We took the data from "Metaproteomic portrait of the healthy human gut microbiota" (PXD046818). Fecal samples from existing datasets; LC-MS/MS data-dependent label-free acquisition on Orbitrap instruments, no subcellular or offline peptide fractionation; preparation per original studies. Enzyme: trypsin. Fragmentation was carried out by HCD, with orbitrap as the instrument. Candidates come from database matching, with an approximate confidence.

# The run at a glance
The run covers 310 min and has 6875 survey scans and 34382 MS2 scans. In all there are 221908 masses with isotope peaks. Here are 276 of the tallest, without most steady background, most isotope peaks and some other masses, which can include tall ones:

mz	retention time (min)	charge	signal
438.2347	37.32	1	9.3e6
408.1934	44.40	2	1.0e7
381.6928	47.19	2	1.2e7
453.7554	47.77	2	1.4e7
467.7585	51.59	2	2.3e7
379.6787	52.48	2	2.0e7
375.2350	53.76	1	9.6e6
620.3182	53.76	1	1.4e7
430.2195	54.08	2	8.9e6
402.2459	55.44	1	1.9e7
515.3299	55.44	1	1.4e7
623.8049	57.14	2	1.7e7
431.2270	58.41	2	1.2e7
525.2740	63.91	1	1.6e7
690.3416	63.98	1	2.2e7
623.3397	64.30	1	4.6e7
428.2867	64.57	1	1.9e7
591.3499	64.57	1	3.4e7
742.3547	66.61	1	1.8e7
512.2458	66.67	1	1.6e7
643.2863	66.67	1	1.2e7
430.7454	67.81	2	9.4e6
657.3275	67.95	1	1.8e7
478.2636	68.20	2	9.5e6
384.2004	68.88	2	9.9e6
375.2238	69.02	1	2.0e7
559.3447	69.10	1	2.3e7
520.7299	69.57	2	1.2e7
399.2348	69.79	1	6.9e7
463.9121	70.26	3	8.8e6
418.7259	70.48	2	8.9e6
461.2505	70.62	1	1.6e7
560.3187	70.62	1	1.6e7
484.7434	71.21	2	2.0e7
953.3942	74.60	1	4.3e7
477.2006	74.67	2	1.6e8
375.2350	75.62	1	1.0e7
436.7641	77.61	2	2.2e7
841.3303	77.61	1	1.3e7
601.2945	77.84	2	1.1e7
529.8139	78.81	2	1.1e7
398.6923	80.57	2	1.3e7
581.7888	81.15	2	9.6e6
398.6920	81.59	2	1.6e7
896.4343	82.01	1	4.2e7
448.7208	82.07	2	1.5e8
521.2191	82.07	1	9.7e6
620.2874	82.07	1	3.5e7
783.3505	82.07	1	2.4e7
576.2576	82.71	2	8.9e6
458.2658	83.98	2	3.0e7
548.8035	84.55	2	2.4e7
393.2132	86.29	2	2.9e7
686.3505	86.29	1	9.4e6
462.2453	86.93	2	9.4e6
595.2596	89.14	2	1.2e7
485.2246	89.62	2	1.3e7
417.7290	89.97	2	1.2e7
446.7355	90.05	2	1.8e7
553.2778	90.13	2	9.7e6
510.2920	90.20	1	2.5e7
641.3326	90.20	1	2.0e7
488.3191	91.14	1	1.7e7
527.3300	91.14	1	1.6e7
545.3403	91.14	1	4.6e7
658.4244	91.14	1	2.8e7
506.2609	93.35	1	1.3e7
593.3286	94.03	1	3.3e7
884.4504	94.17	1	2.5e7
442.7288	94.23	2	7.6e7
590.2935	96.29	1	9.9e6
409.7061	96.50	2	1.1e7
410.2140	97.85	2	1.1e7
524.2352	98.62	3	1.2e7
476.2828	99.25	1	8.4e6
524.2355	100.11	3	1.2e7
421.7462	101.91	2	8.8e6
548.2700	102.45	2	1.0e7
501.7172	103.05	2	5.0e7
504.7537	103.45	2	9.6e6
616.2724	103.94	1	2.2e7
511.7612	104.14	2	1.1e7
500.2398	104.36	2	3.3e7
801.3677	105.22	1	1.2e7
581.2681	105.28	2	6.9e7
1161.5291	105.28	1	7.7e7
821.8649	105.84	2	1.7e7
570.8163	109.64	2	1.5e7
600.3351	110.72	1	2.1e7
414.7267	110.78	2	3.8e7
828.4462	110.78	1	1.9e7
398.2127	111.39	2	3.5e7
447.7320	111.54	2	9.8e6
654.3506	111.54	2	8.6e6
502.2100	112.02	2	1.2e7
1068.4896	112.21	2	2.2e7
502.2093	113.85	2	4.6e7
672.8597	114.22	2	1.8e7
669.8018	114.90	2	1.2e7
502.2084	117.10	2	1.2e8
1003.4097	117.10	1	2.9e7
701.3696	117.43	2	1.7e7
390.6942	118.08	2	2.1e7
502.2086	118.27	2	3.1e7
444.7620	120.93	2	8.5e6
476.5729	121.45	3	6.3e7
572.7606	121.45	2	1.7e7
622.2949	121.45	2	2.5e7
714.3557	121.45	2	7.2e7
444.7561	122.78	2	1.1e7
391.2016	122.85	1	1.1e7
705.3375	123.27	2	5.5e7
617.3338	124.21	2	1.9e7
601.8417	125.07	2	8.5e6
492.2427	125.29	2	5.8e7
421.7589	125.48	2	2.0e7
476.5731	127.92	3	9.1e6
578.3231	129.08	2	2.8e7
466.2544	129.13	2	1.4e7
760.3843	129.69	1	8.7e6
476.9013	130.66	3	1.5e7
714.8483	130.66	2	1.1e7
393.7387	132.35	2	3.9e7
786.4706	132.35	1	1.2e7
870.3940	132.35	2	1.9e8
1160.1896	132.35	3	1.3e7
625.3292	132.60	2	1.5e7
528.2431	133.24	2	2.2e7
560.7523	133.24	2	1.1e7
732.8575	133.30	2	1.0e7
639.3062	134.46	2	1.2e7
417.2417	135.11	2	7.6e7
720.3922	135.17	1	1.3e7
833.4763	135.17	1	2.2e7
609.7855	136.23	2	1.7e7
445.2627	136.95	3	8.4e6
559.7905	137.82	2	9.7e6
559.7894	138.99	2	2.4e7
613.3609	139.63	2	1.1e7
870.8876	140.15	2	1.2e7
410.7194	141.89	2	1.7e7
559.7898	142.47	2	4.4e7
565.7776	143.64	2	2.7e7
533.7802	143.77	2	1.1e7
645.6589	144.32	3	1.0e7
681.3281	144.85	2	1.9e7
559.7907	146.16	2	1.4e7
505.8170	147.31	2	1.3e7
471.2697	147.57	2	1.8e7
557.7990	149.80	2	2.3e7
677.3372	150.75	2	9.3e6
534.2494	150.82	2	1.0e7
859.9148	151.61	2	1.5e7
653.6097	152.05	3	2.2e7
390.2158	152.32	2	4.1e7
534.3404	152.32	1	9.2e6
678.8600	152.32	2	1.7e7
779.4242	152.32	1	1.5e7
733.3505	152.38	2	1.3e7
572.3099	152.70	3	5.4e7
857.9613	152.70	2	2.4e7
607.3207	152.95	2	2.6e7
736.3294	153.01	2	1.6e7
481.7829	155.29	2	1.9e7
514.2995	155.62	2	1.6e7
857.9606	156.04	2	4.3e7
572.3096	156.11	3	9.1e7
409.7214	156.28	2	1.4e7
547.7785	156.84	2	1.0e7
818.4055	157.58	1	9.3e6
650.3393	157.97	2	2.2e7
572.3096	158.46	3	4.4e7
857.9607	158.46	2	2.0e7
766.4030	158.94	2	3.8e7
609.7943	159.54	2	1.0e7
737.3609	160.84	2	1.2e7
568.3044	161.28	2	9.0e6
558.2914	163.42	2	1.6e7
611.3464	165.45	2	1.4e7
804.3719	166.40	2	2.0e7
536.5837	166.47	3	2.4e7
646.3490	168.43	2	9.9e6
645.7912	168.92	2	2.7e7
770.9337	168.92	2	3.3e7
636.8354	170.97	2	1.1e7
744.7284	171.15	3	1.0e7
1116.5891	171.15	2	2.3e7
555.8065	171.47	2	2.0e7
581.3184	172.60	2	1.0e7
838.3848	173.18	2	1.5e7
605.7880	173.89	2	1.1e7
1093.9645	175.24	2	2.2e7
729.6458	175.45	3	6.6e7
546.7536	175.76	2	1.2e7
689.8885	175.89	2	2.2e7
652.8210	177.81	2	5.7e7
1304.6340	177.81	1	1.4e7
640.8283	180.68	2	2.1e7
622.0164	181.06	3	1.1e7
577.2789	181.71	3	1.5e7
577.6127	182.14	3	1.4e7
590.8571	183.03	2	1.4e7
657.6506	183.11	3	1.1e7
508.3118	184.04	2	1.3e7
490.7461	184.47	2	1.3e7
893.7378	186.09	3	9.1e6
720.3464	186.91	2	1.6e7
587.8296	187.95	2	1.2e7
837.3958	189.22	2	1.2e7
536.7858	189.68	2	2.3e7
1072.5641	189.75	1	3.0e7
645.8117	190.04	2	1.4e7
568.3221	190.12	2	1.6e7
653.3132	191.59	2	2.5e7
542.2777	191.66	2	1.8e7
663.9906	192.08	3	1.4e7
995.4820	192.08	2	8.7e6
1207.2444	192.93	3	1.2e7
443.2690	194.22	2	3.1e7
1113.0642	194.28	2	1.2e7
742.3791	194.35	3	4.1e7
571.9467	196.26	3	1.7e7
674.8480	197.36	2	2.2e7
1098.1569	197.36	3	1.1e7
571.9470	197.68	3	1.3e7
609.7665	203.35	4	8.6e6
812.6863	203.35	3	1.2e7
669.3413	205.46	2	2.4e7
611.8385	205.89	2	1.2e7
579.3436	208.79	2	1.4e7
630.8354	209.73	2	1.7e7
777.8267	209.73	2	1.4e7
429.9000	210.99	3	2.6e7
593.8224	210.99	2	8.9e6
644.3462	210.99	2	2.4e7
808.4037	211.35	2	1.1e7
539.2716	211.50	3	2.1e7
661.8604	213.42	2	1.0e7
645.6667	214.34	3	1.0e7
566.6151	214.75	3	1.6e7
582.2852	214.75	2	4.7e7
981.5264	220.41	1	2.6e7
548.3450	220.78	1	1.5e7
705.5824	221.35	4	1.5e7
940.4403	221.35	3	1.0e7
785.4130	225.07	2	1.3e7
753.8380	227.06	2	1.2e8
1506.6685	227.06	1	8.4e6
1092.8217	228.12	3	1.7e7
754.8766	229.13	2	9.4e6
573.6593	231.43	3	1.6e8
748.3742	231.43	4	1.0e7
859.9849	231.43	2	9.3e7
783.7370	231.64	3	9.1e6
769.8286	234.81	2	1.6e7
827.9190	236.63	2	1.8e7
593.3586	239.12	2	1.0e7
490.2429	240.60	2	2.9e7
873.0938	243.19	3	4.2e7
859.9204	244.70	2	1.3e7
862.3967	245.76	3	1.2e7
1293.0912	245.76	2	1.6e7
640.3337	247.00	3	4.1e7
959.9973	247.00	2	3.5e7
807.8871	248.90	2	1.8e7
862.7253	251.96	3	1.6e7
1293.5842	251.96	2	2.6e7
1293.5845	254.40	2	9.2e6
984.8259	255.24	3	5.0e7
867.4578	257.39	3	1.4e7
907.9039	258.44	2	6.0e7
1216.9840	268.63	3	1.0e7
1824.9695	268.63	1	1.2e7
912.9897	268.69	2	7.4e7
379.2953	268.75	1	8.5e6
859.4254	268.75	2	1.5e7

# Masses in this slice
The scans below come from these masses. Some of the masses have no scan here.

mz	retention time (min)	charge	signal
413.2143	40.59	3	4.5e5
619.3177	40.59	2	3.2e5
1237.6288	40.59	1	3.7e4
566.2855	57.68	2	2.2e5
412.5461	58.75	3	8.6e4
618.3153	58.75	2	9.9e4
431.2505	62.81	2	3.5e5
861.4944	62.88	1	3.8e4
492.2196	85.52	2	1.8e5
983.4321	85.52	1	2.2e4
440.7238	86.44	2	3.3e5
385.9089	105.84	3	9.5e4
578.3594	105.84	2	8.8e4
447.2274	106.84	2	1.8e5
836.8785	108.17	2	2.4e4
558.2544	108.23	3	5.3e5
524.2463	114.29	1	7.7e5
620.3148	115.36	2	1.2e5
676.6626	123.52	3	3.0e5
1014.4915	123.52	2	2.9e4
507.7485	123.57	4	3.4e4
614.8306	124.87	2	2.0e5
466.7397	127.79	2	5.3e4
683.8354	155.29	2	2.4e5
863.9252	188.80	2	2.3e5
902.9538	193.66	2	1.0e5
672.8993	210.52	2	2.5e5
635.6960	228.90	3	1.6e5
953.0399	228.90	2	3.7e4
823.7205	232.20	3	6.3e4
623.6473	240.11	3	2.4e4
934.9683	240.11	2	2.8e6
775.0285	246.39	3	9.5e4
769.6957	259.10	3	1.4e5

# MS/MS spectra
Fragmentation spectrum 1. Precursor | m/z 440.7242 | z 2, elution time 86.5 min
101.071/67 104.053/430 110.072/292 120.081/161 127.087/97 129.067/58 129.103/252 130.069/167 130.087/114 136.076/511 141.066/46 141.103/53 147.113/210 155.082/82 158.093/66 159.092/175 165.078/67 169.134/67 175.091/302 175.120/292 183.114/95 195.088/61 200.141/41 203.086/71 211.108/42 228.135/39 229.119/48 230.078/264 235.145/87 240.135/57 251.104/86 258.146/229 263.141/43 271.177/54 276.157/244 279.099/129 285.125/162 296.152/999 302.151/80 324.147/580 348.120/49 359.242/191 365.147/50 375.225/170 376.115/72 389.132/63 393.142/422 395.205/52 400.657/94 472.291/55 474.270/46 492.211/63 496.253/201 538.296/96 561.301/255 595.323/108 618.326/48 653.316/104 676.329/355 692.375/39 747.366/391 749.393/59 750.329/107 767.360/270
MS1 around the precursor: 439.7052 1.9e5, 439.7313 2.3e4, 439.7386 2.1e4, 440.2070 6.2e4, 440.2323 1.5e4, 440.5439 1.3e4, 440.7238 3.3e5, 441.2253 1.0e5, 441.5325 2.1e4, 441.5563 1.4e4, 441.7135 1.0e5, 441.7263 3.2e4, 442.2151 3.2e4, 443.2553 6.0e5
Leading candidate: INDYVEK
Assignment confidence: 0.95
Identified fragments: y1-H2O = 129.103; y1-NH3 = 130.087; immonium Y = 136.076; y1 = 147.113; a2 = 200.141; b2-NH3 = 211.108; b2 = 228.135; y2-H2O = 258.146; y2 = 276.157; y3 = 375.225; internal NDY = 393.142; internal NDYV = 492.211; y5 = 653.316; y6-NH3 = 750.329; y6 = 767.360
Apparently also in the isolation window: MADSDALR (2+), giving y1 = 175.120; b2 = 203.086; y3 = 359.242; y4 = 474.270; y5 = 561.301; y6 = 676.329; y7 = 747.366

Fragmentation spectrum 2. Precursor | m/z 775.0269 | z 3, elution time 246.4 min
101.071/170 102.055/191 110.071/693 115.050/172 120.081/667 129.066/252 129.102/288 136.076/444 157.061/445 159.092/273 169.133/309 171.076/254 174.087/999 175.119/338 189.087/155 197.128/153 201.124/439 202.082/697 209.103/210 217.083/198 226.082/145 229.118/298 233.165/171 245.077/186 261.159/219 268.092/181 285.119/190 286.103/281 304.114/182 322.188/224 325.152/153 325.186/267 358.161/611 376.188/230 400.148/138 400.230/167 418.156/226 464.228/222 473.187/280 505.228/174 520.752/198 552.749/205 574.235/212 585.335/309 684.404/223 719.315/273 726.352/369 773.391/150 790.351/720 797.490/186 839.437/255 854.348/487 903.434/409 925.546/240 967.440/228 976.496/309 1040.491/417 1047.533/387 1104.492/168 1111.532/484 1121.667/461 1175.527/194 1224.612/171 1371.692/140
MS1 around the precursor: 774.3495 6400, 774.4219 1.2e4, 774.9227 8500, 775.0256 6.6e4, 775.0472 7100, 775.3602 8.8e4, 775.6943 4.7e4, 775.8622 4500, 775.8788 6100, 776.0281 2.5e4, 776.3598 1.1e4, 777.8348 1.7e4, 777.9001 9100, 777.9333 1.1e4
Leading candidate: NSTDLEDIFIAHIAGM(+15.99)DAM(+15.99)AR
Assignment confidence: 0.90
Identified fragments: immonium E = 102.055; immonium H = 110.071; immonium F = 120.081; a2 = 174.087; y1 = 175.119; b2 = 202.082; b3-H2O = 285.119; b3-NH3 = 286.103; internal STD = 304.114; internal IAH = 322.188; internal DLE = 358.161; internal DIF = 376.188; b4-H2O = 400.148; y4-CH4SO = 400.230; b4 = 418.156; y4 = 464.228; internal DLED = 473.187; internal EDIF = 505.228; y10-CH4SO^2+ = 520.752; y10^2+ = 552.749; y7-CH4SO = 719.315; y8-CH4SO = 790.351; y8 = 854.348; y9-CH4SO = 903.434; y9 = 967.440; y10-CH4SO = 1040.491; y10 = 1104.492; y11-CH4SO = 1111.532; y11 = 1175.527; y12-CH4SO = 1224.612; y13-CH4SO = 1371.692

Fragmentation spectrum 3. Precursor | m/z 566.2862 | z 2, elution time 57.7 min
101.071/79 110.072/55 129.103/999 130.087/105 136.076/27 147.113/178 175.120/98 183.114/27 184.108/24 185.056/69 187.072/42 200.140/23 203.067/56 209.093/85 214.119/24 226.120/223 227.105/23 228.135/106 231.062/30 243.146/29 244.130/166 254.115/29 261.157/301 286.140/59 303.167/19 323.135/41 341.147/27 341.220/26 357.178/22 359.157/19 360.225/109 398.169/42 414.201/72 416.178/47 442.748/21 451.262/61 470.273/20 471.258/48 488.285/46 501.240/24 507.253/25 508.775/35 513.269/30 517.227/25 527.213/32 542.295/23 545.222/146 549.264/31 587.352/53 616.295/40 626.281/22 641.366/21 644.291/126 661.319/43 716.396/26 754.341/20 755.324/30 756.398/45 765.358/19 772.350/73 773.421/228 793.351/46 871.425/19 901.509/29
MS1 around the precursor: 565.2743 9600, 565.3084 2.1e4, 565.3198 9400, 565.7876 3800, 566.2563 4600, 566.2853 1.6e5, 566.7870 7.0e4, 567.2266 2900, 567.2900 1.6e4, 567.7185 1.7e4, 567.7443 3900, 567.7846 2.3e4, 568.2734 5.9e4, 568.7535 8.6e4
Leading candidate: KNDLVDADNK
Assignment confidence: 0.80
Identified fragments: y1-H2O = 129.103; y1-NH3 = 130.087; y1 = 147.113; b2-NH3 = 226.120; b2 = 243.146; y2-NH3 = 244.130; y2 = 261.157; internal VDA = 286.140; b3-NH3 = 341.147; y3-NH3 = 359.157; b4 = 471.258; y5-NH3 = 545.222; y6-NH3 = 644.291; y6 = 661.319; b7 = 756.398; b8 = 871.425

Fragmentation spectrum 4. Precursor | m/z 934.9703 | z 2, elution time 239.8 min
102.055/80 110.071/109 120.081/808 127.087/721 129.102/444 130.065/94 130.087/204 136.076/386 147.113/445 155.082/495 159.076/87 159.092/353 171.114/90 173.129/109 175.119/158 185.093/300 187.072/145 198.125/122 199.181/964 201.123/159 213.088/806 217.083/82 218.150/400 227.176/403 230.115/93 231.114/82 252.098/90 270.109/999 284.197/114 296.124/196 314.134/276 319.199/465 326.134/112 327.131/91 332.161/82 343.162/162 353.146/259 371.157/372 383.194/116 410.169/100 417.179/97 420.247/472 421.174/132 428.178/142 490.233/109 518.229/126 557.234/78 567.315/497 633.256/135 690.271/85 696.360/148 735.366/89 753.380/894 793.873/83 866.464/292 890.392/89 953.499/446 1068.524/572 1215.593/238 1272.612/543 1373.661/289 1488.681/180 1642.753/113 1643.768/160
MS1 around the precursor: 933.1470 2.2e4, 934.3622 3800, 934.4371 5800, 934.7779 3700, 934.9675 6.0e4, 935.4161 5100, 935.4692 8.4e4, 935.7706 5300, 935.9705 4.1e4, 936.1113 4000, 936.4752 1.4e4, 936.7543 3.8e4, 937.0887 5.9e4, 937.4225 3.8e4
Leading candidate: LLGPDTGFDSIGEFTTAK
Assignment confidence: 0.99
Identified fragments: immonium E = 102.055; immonium F = 120.081; internal GP-CO = 127.087; y1-H2O = 129.102; y1-NH3 = 130.087; y1 = 147.113; internal GP = 155.082; internal TG = 159.076; internal LG = 171.114; internal PD-CO = 185.093; internal GE = 187.072; a2 = 199.181; y2-NH3 = 201.123; internal PD = 213.088; internal DT = 217.083; y2 = 218.150; b2 = 227.176; internal GPD = 270.109; b3 = 284.197; internal PDT-H2O = 296.124; internal PDT = 314.134; y3 = 319.199; internal GPDT = 371.157; internal LGPD = 383.194; y4 = 420.247; internal DTGF = 421.174; internal PDTGF = 518.229; y5 = 567.315; internal PDTGFD = 633.256; y6 = 696.360; y7-H2O = 735.366; y7 = 753.380; y8 = 866.464; y9 = 953.499; y10 = 1068.524; y11 = 1215.593; y12 = 1272.612; y13 = 1373.661; y14 = 1488.681; y16 = 1642.753; y16 isotope = 1643.768

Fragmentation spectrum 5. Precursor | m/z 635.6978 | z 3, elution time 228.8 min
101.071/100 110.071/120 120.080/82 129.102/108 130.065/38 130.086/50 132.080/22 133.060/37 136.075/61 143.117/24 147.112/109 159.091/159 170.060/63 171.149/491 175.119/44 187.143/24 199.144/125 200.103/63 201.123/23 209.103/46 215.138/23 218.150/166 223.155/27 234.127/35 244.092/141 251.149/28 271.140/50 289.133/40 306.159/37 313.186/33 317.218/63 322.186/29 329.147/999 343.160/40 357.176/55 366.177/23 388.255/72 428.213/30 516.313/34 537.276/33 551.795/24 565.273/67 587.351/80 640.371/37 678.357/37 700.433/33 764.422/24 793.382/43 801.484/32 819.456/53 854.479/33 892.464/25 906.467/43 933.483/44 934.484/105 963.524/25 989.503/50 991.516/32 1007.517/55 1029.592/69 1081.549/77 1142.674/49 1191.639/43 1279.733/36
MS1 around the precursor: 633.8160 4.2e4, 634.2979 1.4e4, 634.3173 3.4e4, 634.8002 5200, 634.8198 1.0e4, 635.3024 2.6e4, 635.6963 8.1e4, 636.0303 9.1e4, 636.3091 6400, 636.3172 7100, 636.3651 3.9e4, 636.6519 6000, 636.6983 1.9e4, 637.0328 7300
Leading candidate: VVDQLAHIDLTLAQAVAK
Assignment confidence: 0.99
Identified fragments: immonium Q = 101.071; immonium H = 110.071; y1-H2O = 129.102; y1-NH3 = 130.086; y1 = 147.112; a2 = 171.149; b2 = 199.144; y2-NH3 = 201.123; y2 = 218.150; internal AQA = 271.140; internal QLA = 313.186; y3 = 317.218; internal LAH = 322.186; internal VDQ = 343.160; internal DQL = 357.176; internal HID = 366.177; y4 = 388.255; internal DQLA = 428.213; y5 = 516.313; y6 = 587.351; y12^2+ = 640.371; y7 = 700.433; y8 = 801.484; a9 = 963.524; b9 = 991.516; y10 = 1029.592; y11 = 1142.674; y12 = 1279.733

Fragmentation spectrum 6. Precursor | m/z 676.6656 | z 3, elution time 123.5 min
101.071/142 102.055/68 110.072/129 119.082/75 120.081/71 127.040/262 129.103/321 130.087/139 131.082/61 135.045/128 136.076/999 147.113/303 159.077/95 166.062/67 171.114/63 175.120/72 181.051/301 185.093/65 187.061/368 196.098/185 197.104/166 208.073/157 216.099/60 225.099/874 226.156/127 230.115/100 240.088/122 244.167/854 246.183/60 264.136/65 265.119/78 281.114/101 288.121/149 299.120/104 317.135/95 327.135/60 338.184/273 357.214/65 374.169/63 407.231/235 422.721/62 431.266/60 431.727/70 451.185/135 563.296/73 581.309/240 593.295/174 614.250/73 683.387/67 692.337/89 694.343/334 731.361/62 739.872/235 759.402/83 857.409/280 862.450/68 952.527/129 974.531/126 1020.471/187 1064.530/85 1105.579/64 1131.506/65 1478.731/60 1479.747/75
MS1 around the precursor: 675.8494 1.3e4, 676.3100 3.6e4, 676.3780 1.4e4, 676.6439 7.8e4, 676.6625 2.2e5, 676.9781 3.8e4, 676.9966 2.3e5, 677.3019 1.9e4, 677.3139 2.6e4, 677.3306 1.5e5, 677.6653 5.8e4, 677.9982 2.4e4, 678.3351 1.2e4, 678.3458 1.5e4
Leading candidate: SHLKDPTTQYYTGEYPK
Assignment confidence: 0.99
Identified fragments: immonium Q = 101.071; immonium E = 102.055; immonium H = 110.072; y1-H2O = 129.103; y1-NH3 = 130.087; internal TG-CO = 131.082; immonium Y = 136.076; y1 = 147.113; internal TG = 159.077; a2 = 197.104; b2 = 225.099; y2-H2O = 226.156; internal TQ = 230.115; y2 = 244.167; internal YT = 265.119; internal TGE = 288.121; internal YY = 327.135; b3 = 338.184; internal LKD = 357.214; y3 = 407.231; b8-H2O^2+ = 431.727; internal YTGE = 451.185; b5-H2O = 563.296; b5 = 581.309; y5 = 593.295; y6 = 694.343; y7 = 857.409; b8-H2O = 862.450; y8 = 1020.471; y9-NH3 = 1131.506

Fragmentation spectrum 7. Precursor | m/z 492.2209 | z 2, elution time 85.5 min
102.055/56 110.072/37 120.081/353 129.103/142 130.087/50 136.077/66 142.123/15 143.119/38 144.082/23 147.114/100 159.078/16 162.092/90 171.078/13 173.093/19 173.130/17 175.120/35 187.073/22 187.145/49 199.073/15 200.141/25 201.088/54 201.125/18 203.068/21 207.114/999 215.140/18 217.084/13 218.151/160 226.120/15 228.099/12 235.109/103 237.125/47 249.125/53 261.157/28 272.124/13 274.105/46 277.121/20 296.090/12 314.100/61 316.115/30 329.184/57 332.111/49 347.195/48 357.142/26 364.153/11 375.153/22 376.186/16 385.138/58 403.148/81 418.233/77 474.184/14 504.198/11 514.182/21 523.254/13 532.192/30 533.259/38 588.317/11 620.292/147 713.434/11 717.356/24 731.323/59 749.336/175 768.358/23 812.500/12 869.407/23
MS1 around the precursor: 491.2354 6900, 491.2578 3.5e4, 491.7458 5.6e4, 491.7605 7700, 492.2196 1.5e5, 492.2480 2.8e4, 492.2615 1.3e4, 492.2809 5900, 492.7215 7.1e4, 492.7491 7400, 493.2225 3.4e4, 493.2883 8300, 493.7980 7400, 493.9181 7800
Leading candidate: SFESDAEAK
Assignment confidence: 0.99
Identified fragments: immonium E = 102.055; immonium F = 120.081; y1-H2O = 129.103; y1-NH3 = 130.087; y1 = 147.114; internal DA-CO = 159.078; internal AE-CO = 173.093; internal DA = 187.073; internal ES-H2O = 199.073; y2-H2O = 200.141; internal AE = 201.088; y2-NH3 = 201.125; internal SD = 203.068; a2 = 207.114; internal ES = 217.084; y2 = 218.151; b2 = 235.109; internal FE-CO = 249.125; internal AEA = 272.124; internal SDA = 274.105; internal FE = 277.121; internal ESD-H2O = 314.100; internal DAE = 316.115; y3-H2O = 329.184; internal ESD = 332.111; y3 = 347.195; b3 = 364.153; internal ESDA = 403.148; y4 = 418.233; y5 = 533.259; y6 = 620.292; y7-H2O = 731.323; y7 = 749.336

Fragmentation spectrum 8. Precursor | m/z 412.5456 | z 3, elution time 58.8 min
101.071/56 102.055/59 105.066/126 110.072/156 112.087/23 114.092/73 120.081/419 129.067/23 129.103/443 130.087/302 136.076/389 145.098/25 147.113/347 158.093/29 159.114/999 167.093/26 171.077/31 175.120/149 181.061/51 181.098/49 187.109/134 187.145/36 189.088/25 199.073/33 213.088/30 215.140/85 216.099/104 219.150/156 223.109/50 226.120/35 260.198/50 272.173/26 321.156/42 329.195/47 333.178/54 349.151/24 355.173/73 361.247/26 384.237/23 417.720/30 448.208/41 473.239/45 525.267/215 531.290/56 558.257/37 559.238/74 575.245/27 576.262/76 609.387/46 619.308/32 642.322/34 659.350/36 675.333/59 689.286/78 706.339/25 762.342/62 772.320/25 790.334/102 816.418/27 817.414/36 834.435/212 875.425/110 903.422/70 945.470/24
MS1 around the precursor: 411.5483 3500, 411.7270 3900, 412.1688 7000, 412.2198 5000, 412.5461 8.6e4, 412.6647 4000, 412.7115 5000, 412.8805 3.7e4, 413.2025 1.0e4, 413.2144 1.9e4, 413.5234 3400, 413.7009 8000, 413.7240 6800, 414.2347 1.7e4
Leading candidate: SVSQSDRDTLK
Assignment confidence: 0.99
Identified fragments: immonium Q = 101.071; immonium R-NH3 = 112.087; y1-H2O = 129.103; y1-NH3 = 130.087; y1 = 147.113; a2 = 159.114; b2 = 187.109; y2 = 260.198; y3 = 361.247; y7^2+ = 417.720; y8-NH3^2+ = 473.239; y9^2+ = 525.267; y7-H2O = 816.418; y7-NH3 = 817.414; y7 = 834.435; y8-NH3 = 945.470

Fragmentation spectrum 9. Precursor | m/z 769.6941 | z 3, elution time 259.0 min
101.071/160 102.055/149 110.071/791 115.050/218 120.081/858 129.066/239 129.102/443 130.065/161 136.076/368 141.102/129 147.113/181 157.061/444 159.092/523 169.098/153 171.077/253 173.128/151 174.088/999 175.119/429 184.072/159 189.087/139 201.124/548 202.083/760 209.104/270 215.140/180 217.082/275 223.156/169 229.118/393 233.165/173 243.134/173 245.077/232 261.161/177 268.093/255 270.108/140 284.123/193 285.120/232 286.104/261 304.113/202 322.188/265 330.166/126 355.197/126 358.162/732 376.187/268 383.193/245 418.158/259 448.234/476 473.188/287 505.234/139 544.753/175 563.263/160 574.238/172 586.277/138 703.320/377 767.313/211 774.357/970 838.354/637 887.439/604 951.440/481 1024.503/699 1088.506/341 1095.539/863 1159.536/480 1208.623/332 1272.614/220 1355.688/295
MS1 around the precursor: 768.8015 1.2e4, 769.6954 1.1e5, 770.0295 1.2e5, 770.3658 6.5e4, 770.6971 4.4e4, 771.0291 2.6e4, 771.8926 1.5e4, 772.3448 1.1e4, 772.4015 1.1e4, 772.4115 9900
Against scan 2, the neutral mass is about 16.00 Da lighter. Shared peaks include that scan's b2, b4 and y1. Shifted by that mass, divided by the ion's charge: that scan's y4 to 448.234, y8 to 838.354, y9 to 951.440, y10 to 1088.506, y10^2+ to 544.753.
Leading candidate: NSTDLEDIFIAHIAGM(+15.99)DAMAR
Assignment confidence: 0.99
Identified fragments: immonium E = 102.055; immonium H = 110.071; immonium F = 120.081; a2 = 174.088; y1 = 175.119; b2-H2O = 184.072; b2 = 202.083; b3-H2O = 285.120; b3-NH3 = 286.104; internal STD = 304.113; internal IAH = 322.188; internal TDL = 330.166; internal DLE = 358.162; internal DIF = 376.187; b4 = 418.158; y4 = 448.234; internal DLED = 473.188; internal EDIF = 505.234; y10^2+ = 544.753; y5 = 563.263; y7-CH4SO = 703.320; y7 = 767.313; y8-CH4SO = 774.357; y8 = 838.354; y9-CH4SO = 887.439; y9 = 951.440; y10-CH4SO = 1024.503; y10 = 1088.506; y11-CH4SO = 1095.539; y11 = 1159.536; y12-CH4SO = 1208.623; y12 = 1272.614; y13-CH4SO = 1355.688

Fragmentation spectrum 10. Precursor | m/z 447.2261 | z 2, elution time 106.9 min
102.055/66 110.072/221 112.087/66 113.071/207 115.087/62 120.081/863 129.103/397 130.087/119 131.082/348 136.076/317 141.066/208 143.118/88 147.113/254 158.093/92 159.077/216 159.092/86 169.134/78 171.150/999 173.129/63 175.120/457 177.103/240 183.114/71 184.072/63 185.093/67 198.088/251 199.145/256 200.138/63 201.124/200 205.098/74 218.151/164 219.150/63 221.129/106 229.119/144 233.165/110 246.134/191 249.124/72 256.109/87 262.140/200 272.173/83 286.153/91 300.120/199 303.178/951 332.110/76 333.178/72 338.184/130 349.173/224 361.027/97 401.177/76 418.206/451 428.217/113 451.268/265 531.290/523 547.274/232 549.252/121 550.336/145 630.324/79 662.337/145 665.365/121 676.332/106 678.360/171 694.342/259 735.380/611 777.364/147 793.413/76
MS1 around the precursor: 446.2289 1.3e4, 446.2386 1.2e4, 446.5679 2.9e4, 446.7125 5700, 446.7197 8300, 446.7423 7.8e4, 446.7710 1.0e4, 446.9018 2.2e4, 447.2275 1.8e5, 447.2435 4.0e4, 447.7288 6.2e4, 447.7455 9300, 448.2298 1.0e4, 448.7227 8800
Leading candidate: GTGFIDQR
Assignment confidence: 0.99
Identified fragments: immonium R-NH3 = 112.087; immonium F = 120.081; a2 = 131.082; b2-H2O = 141.066; y1-NH3 = 158.093; b2 = 159.077; y1 = 175.120; internal GF-CO = 177.103; b3-H2O = 198.088; internal ID-CO = 201.124; internal GF = 205.098; internal ID = 229.119; y2-NH3 = 286.153; y2 = 303.178; y3-NH3 = 401.177; y3 = 418.206; y4 = 531.290; y5 = 678.360; y6 = 735.380

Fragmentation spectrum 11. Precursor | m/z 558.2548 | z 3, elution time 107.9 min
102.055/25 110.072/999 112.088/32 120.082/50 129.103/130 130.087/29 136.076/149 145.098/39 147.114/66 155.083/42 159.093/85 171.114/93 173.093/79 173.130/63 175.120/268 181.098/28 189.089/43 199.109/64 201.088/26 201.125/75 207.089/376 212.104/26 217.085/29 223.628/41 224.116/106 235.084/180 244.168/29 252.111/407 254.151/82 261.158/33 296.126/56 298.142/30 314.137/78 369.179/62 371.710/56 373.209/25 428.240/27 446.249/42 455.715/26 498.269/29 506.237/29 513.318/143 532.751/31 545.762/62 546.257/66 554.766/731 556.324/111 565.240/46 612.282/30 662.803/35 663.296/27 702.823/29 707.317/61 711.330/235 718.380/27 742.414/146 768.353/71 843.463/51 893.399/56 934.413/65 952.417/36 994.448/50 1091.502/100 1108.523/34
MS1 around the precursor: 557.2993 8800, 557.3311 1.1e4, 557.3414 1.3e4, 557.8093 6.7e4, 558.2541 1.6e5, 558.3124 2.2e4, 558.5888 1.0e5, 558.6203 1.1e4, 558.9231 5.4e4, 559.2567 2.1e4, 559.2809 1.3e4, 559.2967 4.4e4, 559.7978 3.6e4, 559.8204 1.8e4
Leading candidate: HNPTDPTWYDRDR
Assignment confidence: 0.99
Identified fragments: immonium H = 110.072; immonium R-NH3 = 112.088; immonium Y = 136.076; immonium W = 159.093; internal PT-CO = 171.114; y1 = 175.120; internal PT-H2O = 181.098; internal TD-CO = 189.089; internal PT = 199.109; internal NP = 212.104; internal TD = 217.085; y3^2+ = 223.628; a2 = 224.116; b2-NH3 = 235.084; b2 = 252.111; internal PTD-H2O = 296.126; internal PTD = 314.137; y3-H2O = 428.240; y3 = 446.249; y6^2+ = 455.715; y7^2+ = 506.237; y8-H2O^2+ = 545.762; y8-NH3^2+ = 546.257; y8^2+ = 554.766; b5 = 565.240; y9^2+ = 612.282; y10^2+ = 662.803; y11-NH3^2+ = 702.823; y5-NH3 = 707.317; y11^2+ = 711.330; y12^2+ = 768.353; y6-NH3 = 893.399; y7-NH3 = 994.448; y8-NH3 = 1091.502; y8 = 1108.523

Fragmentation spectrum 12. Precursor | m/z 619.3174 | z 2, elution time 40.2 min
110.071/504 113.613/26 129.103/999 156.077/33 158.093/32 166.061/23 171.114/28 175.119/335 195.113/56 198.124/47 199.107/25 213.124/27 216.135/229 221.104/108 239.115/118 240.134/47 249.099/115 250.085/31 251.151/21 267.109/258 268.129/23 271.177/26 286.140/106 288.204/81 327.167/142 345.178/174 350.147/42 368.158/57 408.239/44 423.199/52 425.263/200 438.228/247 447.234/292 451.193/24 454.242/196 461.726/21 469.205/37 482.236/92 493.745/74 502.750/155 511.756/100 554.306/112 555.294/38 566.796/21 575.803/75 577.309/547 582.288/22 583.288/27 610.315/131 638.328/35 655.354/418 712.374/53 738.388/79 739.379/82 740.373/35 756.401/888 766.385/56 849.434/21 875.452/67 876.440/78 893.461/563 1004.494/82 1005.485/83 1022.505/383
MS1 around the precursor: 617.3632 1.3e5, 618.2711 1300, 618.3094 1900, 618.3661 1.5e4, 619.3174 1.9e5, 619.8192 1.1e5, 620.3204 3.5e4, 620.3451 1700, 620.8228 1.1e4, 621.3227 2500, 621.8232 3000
Leading candidate: SKEHTTEHLR
Assignment confidence: 0.99
Identified fragments: immonium H = 110.071; y1-NH3 = 158.093; y1 = 175.119; b2-H2O = 198.124; b2-NH3 = 199.107; b2 = 216.135; internal HT-H2O = 221.104; internal HT = 239.115; internal EH-H2O = 249.099; internal HL = 251.151; internal EH = 267.109; y2-NH3 = 271.177; y2 = 288.204; b3-H2O = 327.167; b3 = 345.178; internal EHT-H2O = 350.147; internal EHT = 368.158; y3-NH3 = 408.239; y3 = 425.263; y7-H2O^2+ = 438.228; y7^2+ = 447.234; a4 = 454.242; internal EHTT = 469.205; b4 = 482.236; y8-H2O^2+ = 502.750; y8^2+ = 511.756; y4 = 554.306; a5 = 555.294; y9-H2O^2+ = 566.796; y9^2+ = 575.803; b5 = 583.288; prec-H2O^2+ = 610.315; y5-NH3 = 638.328; y5 = 655.354; y6-H2O = 738.388; y6-NH3 = 739.379; y6 = 756.401; y7-H2O = 875.452; y7-NH3 = 876.440; y7 = 893.461; y8-H2O = 1004.494; y8-NH3 = 1005.485; y8 = 1022.505

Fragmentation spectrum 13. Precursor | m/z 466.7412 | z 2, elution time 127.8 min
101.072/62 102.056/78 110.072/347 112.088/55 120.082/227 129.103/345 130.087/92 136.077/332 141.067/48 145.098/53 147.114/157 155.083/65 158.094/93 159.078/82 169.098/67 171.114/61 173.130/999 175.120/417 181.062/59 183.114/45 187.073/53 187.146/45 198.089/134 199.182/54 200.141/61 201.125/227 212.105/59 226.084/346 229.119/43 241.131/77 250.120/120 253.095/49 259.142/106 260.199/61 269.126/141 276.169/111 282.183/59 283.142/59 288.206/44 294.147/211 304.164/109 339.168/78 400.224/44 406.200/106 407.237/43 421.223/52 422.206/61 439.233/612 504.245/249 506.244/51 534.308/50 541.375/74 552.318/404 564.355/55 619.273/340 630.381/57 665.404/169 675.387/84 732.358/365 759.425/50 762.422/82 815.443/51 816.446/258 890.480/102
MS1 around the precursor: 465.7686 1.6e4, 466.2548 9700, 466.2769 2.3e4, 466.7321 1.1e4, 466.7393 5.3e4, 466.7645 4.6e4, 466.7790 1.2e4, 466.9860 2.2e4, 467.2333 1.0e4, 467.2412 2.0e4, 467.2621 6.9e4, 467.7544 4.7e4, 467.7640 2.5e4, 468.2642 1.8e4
Leading candidate: SLLDAEER
Assignment confidence: 0.85
Identified fragments: immonium E = 102.056; immonium R-NH3 = 112.088; y1-NH3 = 158.094; a2 = 173.130; y1 = 175.120; b2-H2O = 183.114; b2 = 201.125; y2 = 304.164; y4 = 504.245; y5 = 619.273; y6 = 732.358

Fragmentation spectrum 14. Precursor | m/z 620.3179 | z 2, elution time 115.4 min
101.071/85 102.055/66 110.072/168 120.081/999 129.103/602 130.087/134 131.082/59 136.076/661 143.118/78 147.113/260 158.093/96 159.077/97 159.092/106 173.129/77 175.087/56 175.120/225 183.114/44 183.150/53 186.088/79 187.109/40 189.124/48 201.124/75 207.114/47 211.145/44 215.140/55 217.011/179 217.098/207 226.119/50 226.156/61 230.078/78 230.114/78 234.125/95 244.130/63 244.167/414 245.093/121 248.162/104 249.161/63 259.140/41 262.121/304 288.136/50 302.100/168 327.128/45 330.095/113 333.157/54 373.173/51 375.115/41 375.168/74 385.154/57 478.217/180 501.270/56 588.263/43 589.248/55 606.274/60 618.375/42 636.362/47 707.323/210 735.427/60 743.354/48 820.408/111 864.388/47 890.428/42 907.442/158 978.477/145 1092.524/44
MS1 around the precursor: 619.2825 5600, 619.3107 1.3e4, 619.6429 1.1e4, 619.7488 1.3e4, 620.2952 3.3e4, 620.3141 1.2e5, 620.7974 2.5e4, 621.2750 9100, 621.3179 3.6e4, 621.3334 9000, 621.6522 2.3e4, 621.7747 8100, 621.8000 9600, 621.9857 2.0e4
Leading candidate: not identified

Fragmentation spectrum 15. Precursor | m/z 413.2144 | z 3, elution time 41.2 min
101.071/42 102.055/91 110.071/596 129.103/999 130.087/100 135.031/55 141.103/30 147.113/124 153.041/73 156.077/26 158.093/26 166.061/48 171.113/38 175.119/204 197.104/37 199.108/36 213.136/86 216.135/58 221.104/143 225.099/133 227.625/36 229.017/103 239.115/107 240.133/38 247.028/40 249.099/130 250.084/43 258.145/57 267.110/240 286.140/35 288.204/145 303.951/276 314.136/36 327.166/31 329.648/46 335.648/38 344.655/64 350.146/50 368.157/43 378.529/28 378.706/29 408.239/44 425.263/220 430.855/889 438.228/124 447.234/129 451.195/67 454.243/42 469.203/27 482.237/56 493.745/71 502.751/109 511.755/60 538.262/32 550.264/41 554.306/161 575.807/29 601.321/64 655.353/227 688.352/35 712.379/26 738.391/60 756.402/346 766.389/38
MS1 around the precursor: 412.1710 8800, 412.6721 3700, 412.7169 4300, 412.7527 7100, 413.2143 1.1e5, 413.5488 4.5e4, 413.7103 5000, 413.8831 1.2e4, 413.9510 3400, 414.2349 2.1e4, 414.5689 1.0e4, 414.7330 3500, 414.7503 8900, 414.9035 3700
The same neutral mass as scan 12, at another charge. Recurring here: that scan's y2, y3, y4, y5, y6, y7^2+, y8^2+ and y9^2+.
Leading candidate: SKEHTTEHLR
Assignment confidence: 0.99
Identified fragments: immonium E = 102.055; immonium H = 110.071; y1-NH3 = 158.093; y1 = 175.119; b2-NH3 = 199.108; y3^2+ = 213.136; b2 = 216.135; y2 = 288.204; b3-H2O = 327.166; internal EHT-H2O = 350.146; internal EHT = 368.157; y6^2+ = 378.706; y3-NH3 = 408.239; y3 = 425.263; y7-H2O^2+ = 438.228; y7^2+ = 447.234; a4 = 454.243; internal EHTT = 469.203; b4 = 482.237; y8-H2O^2+ = 502.751; y8^2+ = 511.755; y4 = 554.306; y9^2+ = 575.807; y5 = 655.353; y6-H2O = 738.391; y6 = 756.402

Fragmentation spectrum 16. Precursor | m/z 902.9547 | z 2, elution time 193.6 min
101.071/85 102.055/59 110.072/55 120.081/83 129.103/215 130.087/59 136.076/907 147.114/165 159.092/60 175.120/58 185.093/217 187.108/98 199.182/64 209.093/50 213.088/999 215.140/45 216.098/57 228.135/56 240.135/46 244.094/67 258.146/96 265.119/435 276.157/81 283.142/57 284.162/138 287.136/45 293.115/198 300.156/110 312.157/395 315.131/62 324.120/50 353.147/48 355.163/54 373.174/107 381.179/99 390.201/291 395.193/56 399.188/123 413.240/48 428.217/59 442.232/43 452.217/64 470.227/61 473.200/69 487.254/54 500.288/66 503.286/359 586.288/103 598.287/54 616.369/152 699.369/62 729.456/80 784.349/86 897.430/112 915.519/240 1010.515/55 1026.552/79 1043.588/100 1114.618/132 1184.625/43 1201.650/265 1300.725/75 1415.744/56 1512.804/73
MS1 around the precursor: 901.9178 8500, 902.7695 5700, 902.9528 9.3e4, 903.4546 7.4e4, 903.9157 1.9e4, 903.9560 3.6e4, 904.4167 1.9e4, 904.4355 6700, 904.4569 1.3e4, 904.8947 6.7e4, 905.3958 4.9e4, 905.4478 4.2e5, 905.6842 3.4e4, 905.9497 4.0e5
Leading candidate: YEPDVSAQGELILNEK
Assignment confidence: 0.99
Identified fragments: immonium Q = 101.071; immonium E = 102.055; y1-H2O = 129.103; y1-NH3 = 130.087; immonium Y = 136.076; y1 = 147.114; internal PD-CO = 185.093; internal VS = 187.108; internal PD = 213.088; internal NE-CO = 216.098; internal LN = 228.135; internal NE = 244.094; y2-H2O = 258.146; a2 = 265.119; y2 = 276.157; internal SAQ = 287.136; b2 = 293.115; internal GEL = 300.156; internal PDV = 312.157; internal QGE = 315.131; y3-NH3 = 373.174; y3 = 390.201; internal PDVS = 399.188; internal GELI = 413.240; internal QGEL = 428.217; internal PDVSA = 470.227; y4 = 503.286; internal PDVSAQ = 598.287; y5 = 616.369; y13-H2O^2+ = 699.369; y6 = 729.456; y8 = 915.519; y9-NH3 = 1026.552; y9 = 1043.588; y10 = 1114.618; y11-NH3 = 1184.625; y11 = 1201.650; y12 = 1300.725; y13 = 1415.744; y14 = 1512.804

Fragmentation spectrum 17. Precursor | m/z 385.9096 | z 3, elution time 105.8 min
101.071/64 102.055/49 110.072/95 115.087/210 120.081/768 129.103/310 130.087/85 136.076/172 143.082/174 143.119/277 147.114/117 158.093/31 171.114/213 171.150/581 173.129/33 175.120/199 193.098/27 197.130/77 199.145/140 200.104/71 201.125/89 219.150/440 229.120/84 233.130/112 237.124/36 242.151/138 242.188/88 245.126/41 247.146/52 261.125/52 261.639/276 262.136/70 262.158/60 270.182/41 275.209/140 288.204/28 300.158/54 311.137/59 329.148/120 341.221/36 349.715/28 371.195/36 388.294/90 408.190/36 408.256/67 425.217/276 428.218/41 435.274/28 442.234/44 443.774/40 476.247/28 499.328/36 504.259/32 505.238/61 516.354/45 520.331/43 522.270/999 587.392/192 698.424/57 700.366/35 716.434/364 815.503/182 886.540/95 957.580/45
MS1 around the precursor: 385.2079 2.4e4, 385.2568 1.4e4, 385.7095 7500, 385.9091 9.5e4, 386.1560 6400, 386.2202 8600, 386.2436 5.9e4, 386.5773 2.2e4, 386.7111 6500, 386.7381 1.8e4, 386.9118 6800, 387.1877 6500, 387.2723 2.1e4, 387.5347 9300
Leading candidate: VVAAVEAQLKK
Assignment confidence: 0.99
Identified fragments: immonium Q = 101.071; immonium E = 102.055; y1-H2O = 129.103; y1-NH3 = 130.087; y1 = 147.114; a2 = 171.150; b2 = 199.145; internal VAA = 242.151; a3 = 242.188; b3 = 270.182; y2 = 275.209; internal AVE = 300.158; internal EAQ-H2O = 311.137; internal EAQ = 329.148; b4 = 341.221; y6-H2O^2+ = 349.715; internal AAVE = 371.195; y3 = 388.294; y7^2+ = 408.256; internal VEAQ = 428.218; internal EAQL = 442.234; y8^2+ = 443.774; y4-NH3 = 499.328; y4 = 516.354; y5 = 587.392; y6-H2O = 698.424; y6 = 716.434; y7 = 815.503; y8 = 886.540; y9 = 957.580

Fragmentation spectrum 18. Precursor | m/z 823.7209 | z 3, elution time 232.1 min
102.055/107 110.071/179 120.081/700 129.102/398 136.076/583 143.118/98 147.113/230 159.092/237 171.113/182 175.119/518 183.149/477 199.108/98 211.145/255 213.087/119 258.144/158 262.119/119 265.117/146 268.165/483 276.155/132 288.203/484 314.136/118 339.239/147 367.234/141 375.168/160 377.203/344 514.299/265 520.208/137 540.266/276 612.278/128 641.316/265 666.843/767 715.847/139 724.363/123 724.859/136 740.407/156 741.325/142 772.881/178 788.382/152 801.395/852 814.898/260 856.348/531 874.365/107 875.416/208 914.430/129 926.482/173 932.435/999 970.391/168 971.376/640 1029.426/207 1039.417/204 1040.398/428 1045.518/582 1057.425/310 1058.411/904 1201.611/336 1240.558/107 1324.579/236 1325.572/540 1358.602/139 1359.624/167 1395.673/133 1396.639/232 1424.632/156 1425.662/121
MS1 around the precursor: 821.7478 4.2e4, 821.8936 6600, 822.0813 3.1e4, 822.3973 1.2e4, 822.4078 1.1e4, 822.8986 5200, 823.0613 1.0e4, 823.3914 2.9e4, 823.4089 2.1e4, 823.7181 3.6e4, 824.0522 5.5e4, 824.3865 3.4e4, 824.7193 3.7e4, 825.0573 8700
Leading candidate: unassigned
Several fragments fit a peptide of similar m/z: YRYEEDNSPLGVIGSFTYTEK (3+), giving y1 = 147.113; y2 = 276.155; y3 = 377.203; y4 = 540.266; b4 = 612.278; y5 = 641.316; b5 = 741.325; y6 = 788.382; b6 = 856.348; y7 = 875.416; y8 = 932.435; b7 = 970.391; y9 = 1045.518; b8 = 1057.425; y11 = 1201.611; b11 = 1324.579

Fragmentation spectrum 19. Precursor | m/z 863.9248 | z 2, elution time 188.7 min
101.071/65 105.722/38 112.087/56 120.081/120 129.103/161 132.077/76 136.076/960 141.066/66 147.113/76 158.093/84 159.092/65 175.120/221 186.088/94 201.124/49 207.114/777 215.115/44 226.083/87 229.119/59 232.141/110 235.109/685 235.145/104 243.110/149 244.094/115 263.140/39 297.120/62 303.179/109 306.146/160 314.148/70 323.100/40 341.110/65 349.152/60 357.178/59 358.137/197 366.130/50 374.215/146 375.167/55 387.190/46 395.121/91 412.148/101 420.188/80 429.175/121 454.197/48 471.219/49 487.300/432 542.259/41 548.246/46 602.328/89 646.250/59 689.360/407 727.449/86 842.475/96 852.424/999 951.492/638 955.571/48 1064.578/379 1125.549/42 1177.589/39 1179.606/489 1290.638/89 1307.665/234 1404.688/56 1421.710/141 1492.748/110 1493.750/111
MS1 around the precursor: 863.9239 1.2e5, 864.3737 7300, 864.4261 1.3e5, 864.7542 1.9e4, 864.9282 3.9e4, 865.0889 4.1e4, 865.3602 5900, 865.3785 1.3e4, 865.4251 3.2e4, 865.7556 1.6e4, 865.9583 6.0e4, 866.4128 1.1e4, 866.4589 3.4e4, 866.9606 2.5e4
Leading candidate: AYANQDLVYSDLAAGR
Assignment confidence: 0.99
Identified fragments: immonium Q = 101.071; immonium R-NH3 = 112.087; immonium Y = 136.076; y1-NH3 = 158.093; y1 = 175.120; internal AN = 186.088; internal DL-CO = 201.124; a2 = 207.114; y2-NH3 = 215.115; internal DL = 229.119; y2 = 232.141; b2 = 235.109; internal VY-CO = 235.145; internal NQ = 243.110; internal QD = 244.094; internal VY = 263.140; y3 = 303.179; b3 = 306.146; internal ANQ = 314.148; internal YAN = 349.152; internal QDL = 357.178; internal NQD = 358.137; internal YSD = 366.130; y4 = 374.215; internal SDLA = 387.190; b4 = 420.188; internal ANQD = 429.175; internal NQDL = 471.219; y5 = 487.300; b5 = 548.246; y6 = 602.328; b6-NH3 = 646.250; y7 = 689.360; y8 = 852.424; y9 = 951.492; y10 = 1064.578; y11 = 1179.606; y12-NH3 = 1290.638; y12 = 1307.665; y13-NH3 = 1404.688; y13 = 1421.710; y14 = 1492.748; y14 isotope = 1493.750

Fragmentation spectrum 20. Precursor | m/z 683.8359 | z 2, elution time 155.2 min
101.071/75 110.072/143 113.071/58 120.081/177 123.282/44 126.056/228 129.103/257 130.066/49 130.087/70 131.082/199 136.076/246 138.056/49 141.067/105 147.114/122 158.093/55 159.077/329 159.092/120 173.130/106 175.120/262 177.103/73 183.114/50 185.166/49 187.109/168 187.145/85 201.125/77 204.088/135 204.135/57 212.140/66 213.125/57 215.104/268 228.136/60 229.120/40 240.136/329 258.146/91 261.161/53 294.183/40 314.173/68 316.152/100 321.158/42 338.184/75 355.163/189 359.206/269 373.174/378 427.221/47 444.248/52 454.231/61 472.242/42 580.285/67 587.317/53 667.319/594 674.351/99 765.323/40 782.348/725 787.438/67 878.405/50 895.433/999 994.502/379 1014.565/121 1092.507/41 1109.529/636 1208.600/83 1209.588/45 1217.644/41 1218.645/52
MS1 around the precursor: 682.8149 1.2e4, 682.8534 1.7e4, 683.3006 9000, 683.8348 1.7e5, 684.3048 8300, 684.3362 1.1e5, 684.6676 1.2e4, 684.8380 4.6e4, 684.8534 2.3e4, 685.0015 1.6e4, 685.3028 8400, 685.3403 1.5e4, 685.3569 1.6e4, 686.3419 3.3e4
Leading candidate: GTVDVLDSNQYR
Assignment confidence: 0.99
Identified fragments: immonium Q = 101.071; a2 = 131.082; immonium Y = 136.076; b2-H2O = 141.067; y1-NH3 = 158.093; b2 = 159.077; internal TV-CO = 173.130; y1 = 175.120; internal TV-H2O = 183.114; internal VD-CO = 187.109; internal TV = 201.125; internal VD = 215.104; internal LD = 229.120; b3-H2O = 240.136; b3 = 258.146; internal VDV = 314.173; internal TVD = 316.152; y2-NH3 = 321.158; y2 = 338.184; b4-H2O = 355.163; b4 = 373.174; a5 = 444.248; b5-H2O = 454.231; b5 = 472.242; y4 = 580.285; y5 = 667.319; y6-NH3 = 765.323; y6 = 782.348; y7-NH3 = 878.405; y7 = 895.433; y8 = 994.502; y9-NH3 = 1092.507; y9 = 1109.529; y10 = 1208.600

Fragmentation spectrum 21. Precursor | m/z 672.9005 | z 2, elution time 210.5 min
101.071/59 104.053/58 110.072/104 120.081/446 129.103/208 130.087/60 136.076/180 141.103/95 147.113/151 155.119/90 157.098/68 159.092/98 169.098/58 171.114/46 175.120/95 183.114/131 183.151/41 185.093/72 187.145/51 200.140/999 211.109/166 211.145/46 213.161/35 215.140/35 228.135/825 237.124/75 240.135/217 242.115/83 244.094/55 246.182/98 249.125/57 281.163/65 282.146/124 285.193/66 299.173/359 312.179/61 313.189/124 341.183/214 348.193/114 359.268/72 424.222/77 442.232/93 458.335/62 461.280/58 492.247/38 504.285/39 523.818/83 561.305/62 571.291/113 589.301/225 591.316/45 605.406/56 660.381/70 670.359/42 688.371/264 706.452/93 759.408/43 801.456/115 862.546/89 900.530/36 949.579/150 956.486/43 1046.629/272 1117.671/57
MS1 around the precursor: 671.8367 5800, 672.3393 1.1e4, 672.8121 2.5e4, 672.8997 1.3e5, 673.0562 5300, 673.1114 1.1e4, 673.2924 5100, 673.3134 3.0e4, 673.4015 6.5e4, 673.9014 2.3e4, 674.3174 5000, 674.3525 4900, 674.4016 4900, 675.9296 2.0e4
Leading candidate: NLAP(+15.99)AGVTFVIVK
Assignment confidence: 0.25
Identified fragments: immonium F = 120.081; y1-H2O = 129.103; y1-NH3 = 130.087; y1 = 147.113; internal GV = 157.098; internal AP(+15.99) = 185.093; a2 = 200.140; b2-NH3 = 211.109; internal VI = 213.161; b2 = 228.135; internal P(+15.99)AG = 242.115; y2 = 246.182; internal TF = 249.125; b3-H2O = 281.163; b3-NH3 = 282.146; b3 = 299.173; internal P(+15.99)AGV = 341.183; internal VTF = 348.193; y3 = 359.268; internal P(+15.99)AGVT = 442.232; y4 = 458.335; internal TFVI = 461.280; y10^2+ = 523.818; internal P(+15.99)AGVTF = 589.301; y5 = 605.406; y6 = 706.452; y8 = 862.546; y10 = 1046.629; y11 = 1117.671

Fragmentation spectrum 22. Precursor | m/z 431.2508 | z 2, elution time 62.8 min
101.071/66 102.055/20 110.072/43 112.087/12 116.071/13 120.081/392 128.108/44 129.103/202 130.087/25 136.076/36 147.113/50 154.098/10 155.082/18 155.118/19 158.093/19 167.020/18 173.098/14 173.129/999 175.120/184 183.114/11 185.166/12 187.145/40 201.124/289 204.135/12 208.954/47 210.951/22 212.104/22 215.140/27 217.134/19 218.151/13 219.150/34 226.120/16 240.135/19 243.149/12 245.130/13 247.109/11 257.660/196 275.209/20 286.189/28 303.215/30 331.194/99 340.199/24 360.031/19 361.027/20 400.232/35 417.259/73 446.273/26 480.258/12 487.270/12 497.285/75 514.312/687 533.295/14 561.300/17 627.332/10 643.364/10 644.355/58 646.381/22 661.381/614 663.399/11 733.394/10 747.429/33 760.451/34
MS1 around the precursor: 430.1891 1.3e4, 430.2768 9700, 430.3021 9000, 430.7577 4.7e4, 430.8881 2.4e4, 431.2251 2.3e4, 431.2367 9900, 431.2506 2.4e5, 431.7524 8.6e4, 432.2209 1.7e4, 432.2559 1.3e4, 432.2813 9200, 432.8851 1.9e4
Leading candidate: TVFPNKR
Assignment confidence: 0.99
Identified fragments: immonium R-NH3 = 112.087; immonium F = 120.081; y1-NH3 = 158.093; a2 = 173.129; y1 = 175.120; b2-H2O = 183.114; b2 = 201.124; internal PN = 212.104; internal FP-CO = 217.134; internal FP = 245.130; y4^2+ = 257.660; y2-NH3 = 286.189; y2 = 303.215; y5^2+ = 331.194; internal PNK = 340.199; y3-NH3 = 400.232; y3 = 417.259; internal FPNK = 487.270; y4-NH3 = 497.285; y4 = 514.312; y5-NH3 = 644.355; y5 = 661.381; y6 = 760.451

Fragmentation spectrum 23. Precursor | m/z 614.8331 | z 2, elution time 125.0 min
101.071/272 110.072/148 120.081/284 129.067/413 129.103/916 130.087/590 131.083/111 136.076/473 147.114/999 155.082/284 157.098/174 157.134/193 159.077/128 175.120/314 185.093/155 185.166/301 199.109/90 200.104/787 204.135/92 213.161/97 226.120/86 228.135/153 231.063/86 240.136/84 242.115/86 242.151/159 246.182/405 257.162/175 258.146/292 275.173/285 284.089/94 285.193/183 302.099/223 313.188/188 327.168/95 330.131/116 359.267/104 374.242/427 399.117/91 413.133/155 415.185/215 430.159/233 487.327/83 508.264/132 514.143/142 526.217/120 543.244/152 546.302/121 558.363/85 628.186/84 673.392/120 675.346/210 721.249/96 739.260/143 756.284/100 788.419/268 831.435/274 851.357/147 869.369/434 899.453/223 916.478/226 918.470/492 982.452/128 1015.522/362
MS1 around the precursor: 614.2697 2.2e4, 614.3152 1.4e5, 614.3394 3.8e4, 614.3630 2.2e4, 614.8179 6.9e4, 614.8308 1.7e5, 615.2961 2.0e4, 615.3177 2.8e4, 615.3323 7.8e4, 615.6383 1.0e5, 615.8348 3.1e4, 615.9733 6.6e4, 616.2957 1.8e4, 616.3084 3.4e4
Leading candidate: AGALQDDAIVQK
Assignment confidence: 0.99
Identified fragments: a2 = 101.071; b2 = 129.067; y1-H2O = 129.103; y1-NH3 = 130.087; y1 = 147.114; b3 = 200.104; internal GAL = 242.151; y2-H2O = 257.162; y2-NH3 = 258.146; y2 = 275.173; a4 = 285.193; internal DDA = 302.099; b4 = 313.188; y3 = 374.242; internal DDAI = 415.185; internal QDDA = 430.159; y4 = 487.327; y5 = 558.363; y6 = 673.392; y7 = 788.419; y8-NH3 = 899.453; y8 = 916.478

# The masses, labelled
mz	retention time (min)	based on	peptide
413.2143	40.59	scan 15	SKEHTTEHLR
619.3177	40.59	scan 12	SKEHTTEHLR
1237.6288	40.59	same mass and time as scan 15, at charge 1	SKEHTTEHLR
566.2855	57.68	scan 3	KNDLVDADNK (uncertain)
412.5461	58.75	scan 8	SVSQSDRDTLK
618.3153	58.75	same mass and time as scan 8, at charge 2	SVSQSDRDTLK
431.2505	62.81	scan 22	TVFPNKR
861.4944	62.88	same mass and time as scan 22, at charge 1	TVFPNKR
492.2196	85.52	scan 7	SFESDAEAK
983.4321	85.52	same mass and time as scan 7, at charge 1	SFESDAEAK
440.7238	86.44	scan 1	INDYVEK
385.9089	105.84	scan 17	VVAAVEAQLKK
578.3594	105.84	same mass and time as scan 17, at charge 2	VVAAVEAQLKK
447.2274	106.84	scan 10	GTGFIDQR
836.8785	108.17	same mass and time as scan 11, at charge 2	HNPTDPTWYDRDR
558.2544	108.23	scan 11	HNPTDPTWYDRDR
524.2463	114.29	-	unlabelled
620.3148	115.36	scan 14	unlabelled
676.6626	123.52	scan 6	SHLKDPTTQYYTGEYPK
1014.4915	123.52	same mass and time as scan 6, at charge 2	SHLKDPTTQYYTGEYPK
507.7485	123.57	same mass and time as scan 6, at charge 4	SHLKDPTTQYYTGEYPK
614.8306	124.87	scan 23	AGALQDDAIVQK
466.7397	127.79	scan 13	SLLDAEER
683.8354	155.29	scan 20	GTVDVLDSNQYR
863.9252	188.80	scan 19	AYANQDLVYSDLAAGR
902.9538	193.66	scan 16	YEPDVSAQGELILNEK
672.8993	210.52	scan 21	NLAP(+15.99)AGVTFVIVK (only a guess)
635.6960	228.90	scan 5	VVDQLAHIDLTLAQAVAK
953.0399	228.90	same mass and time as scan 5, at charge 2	VVDQLAHIDLTLAQAVAK
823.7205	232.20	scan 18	unlabelled
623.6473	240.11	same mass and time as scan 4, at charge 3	LLGPDTGFDSIGEFTTAK
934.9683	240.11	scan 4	LLGPDTGFDSIGEFTTAK
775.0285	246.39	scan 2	NSTDLEDIFIAHIAGM(+15.99)DAM(+15.99)AR
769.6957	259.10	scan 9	NSTDLEDIFIAHIAGM(+15.99)DAMAR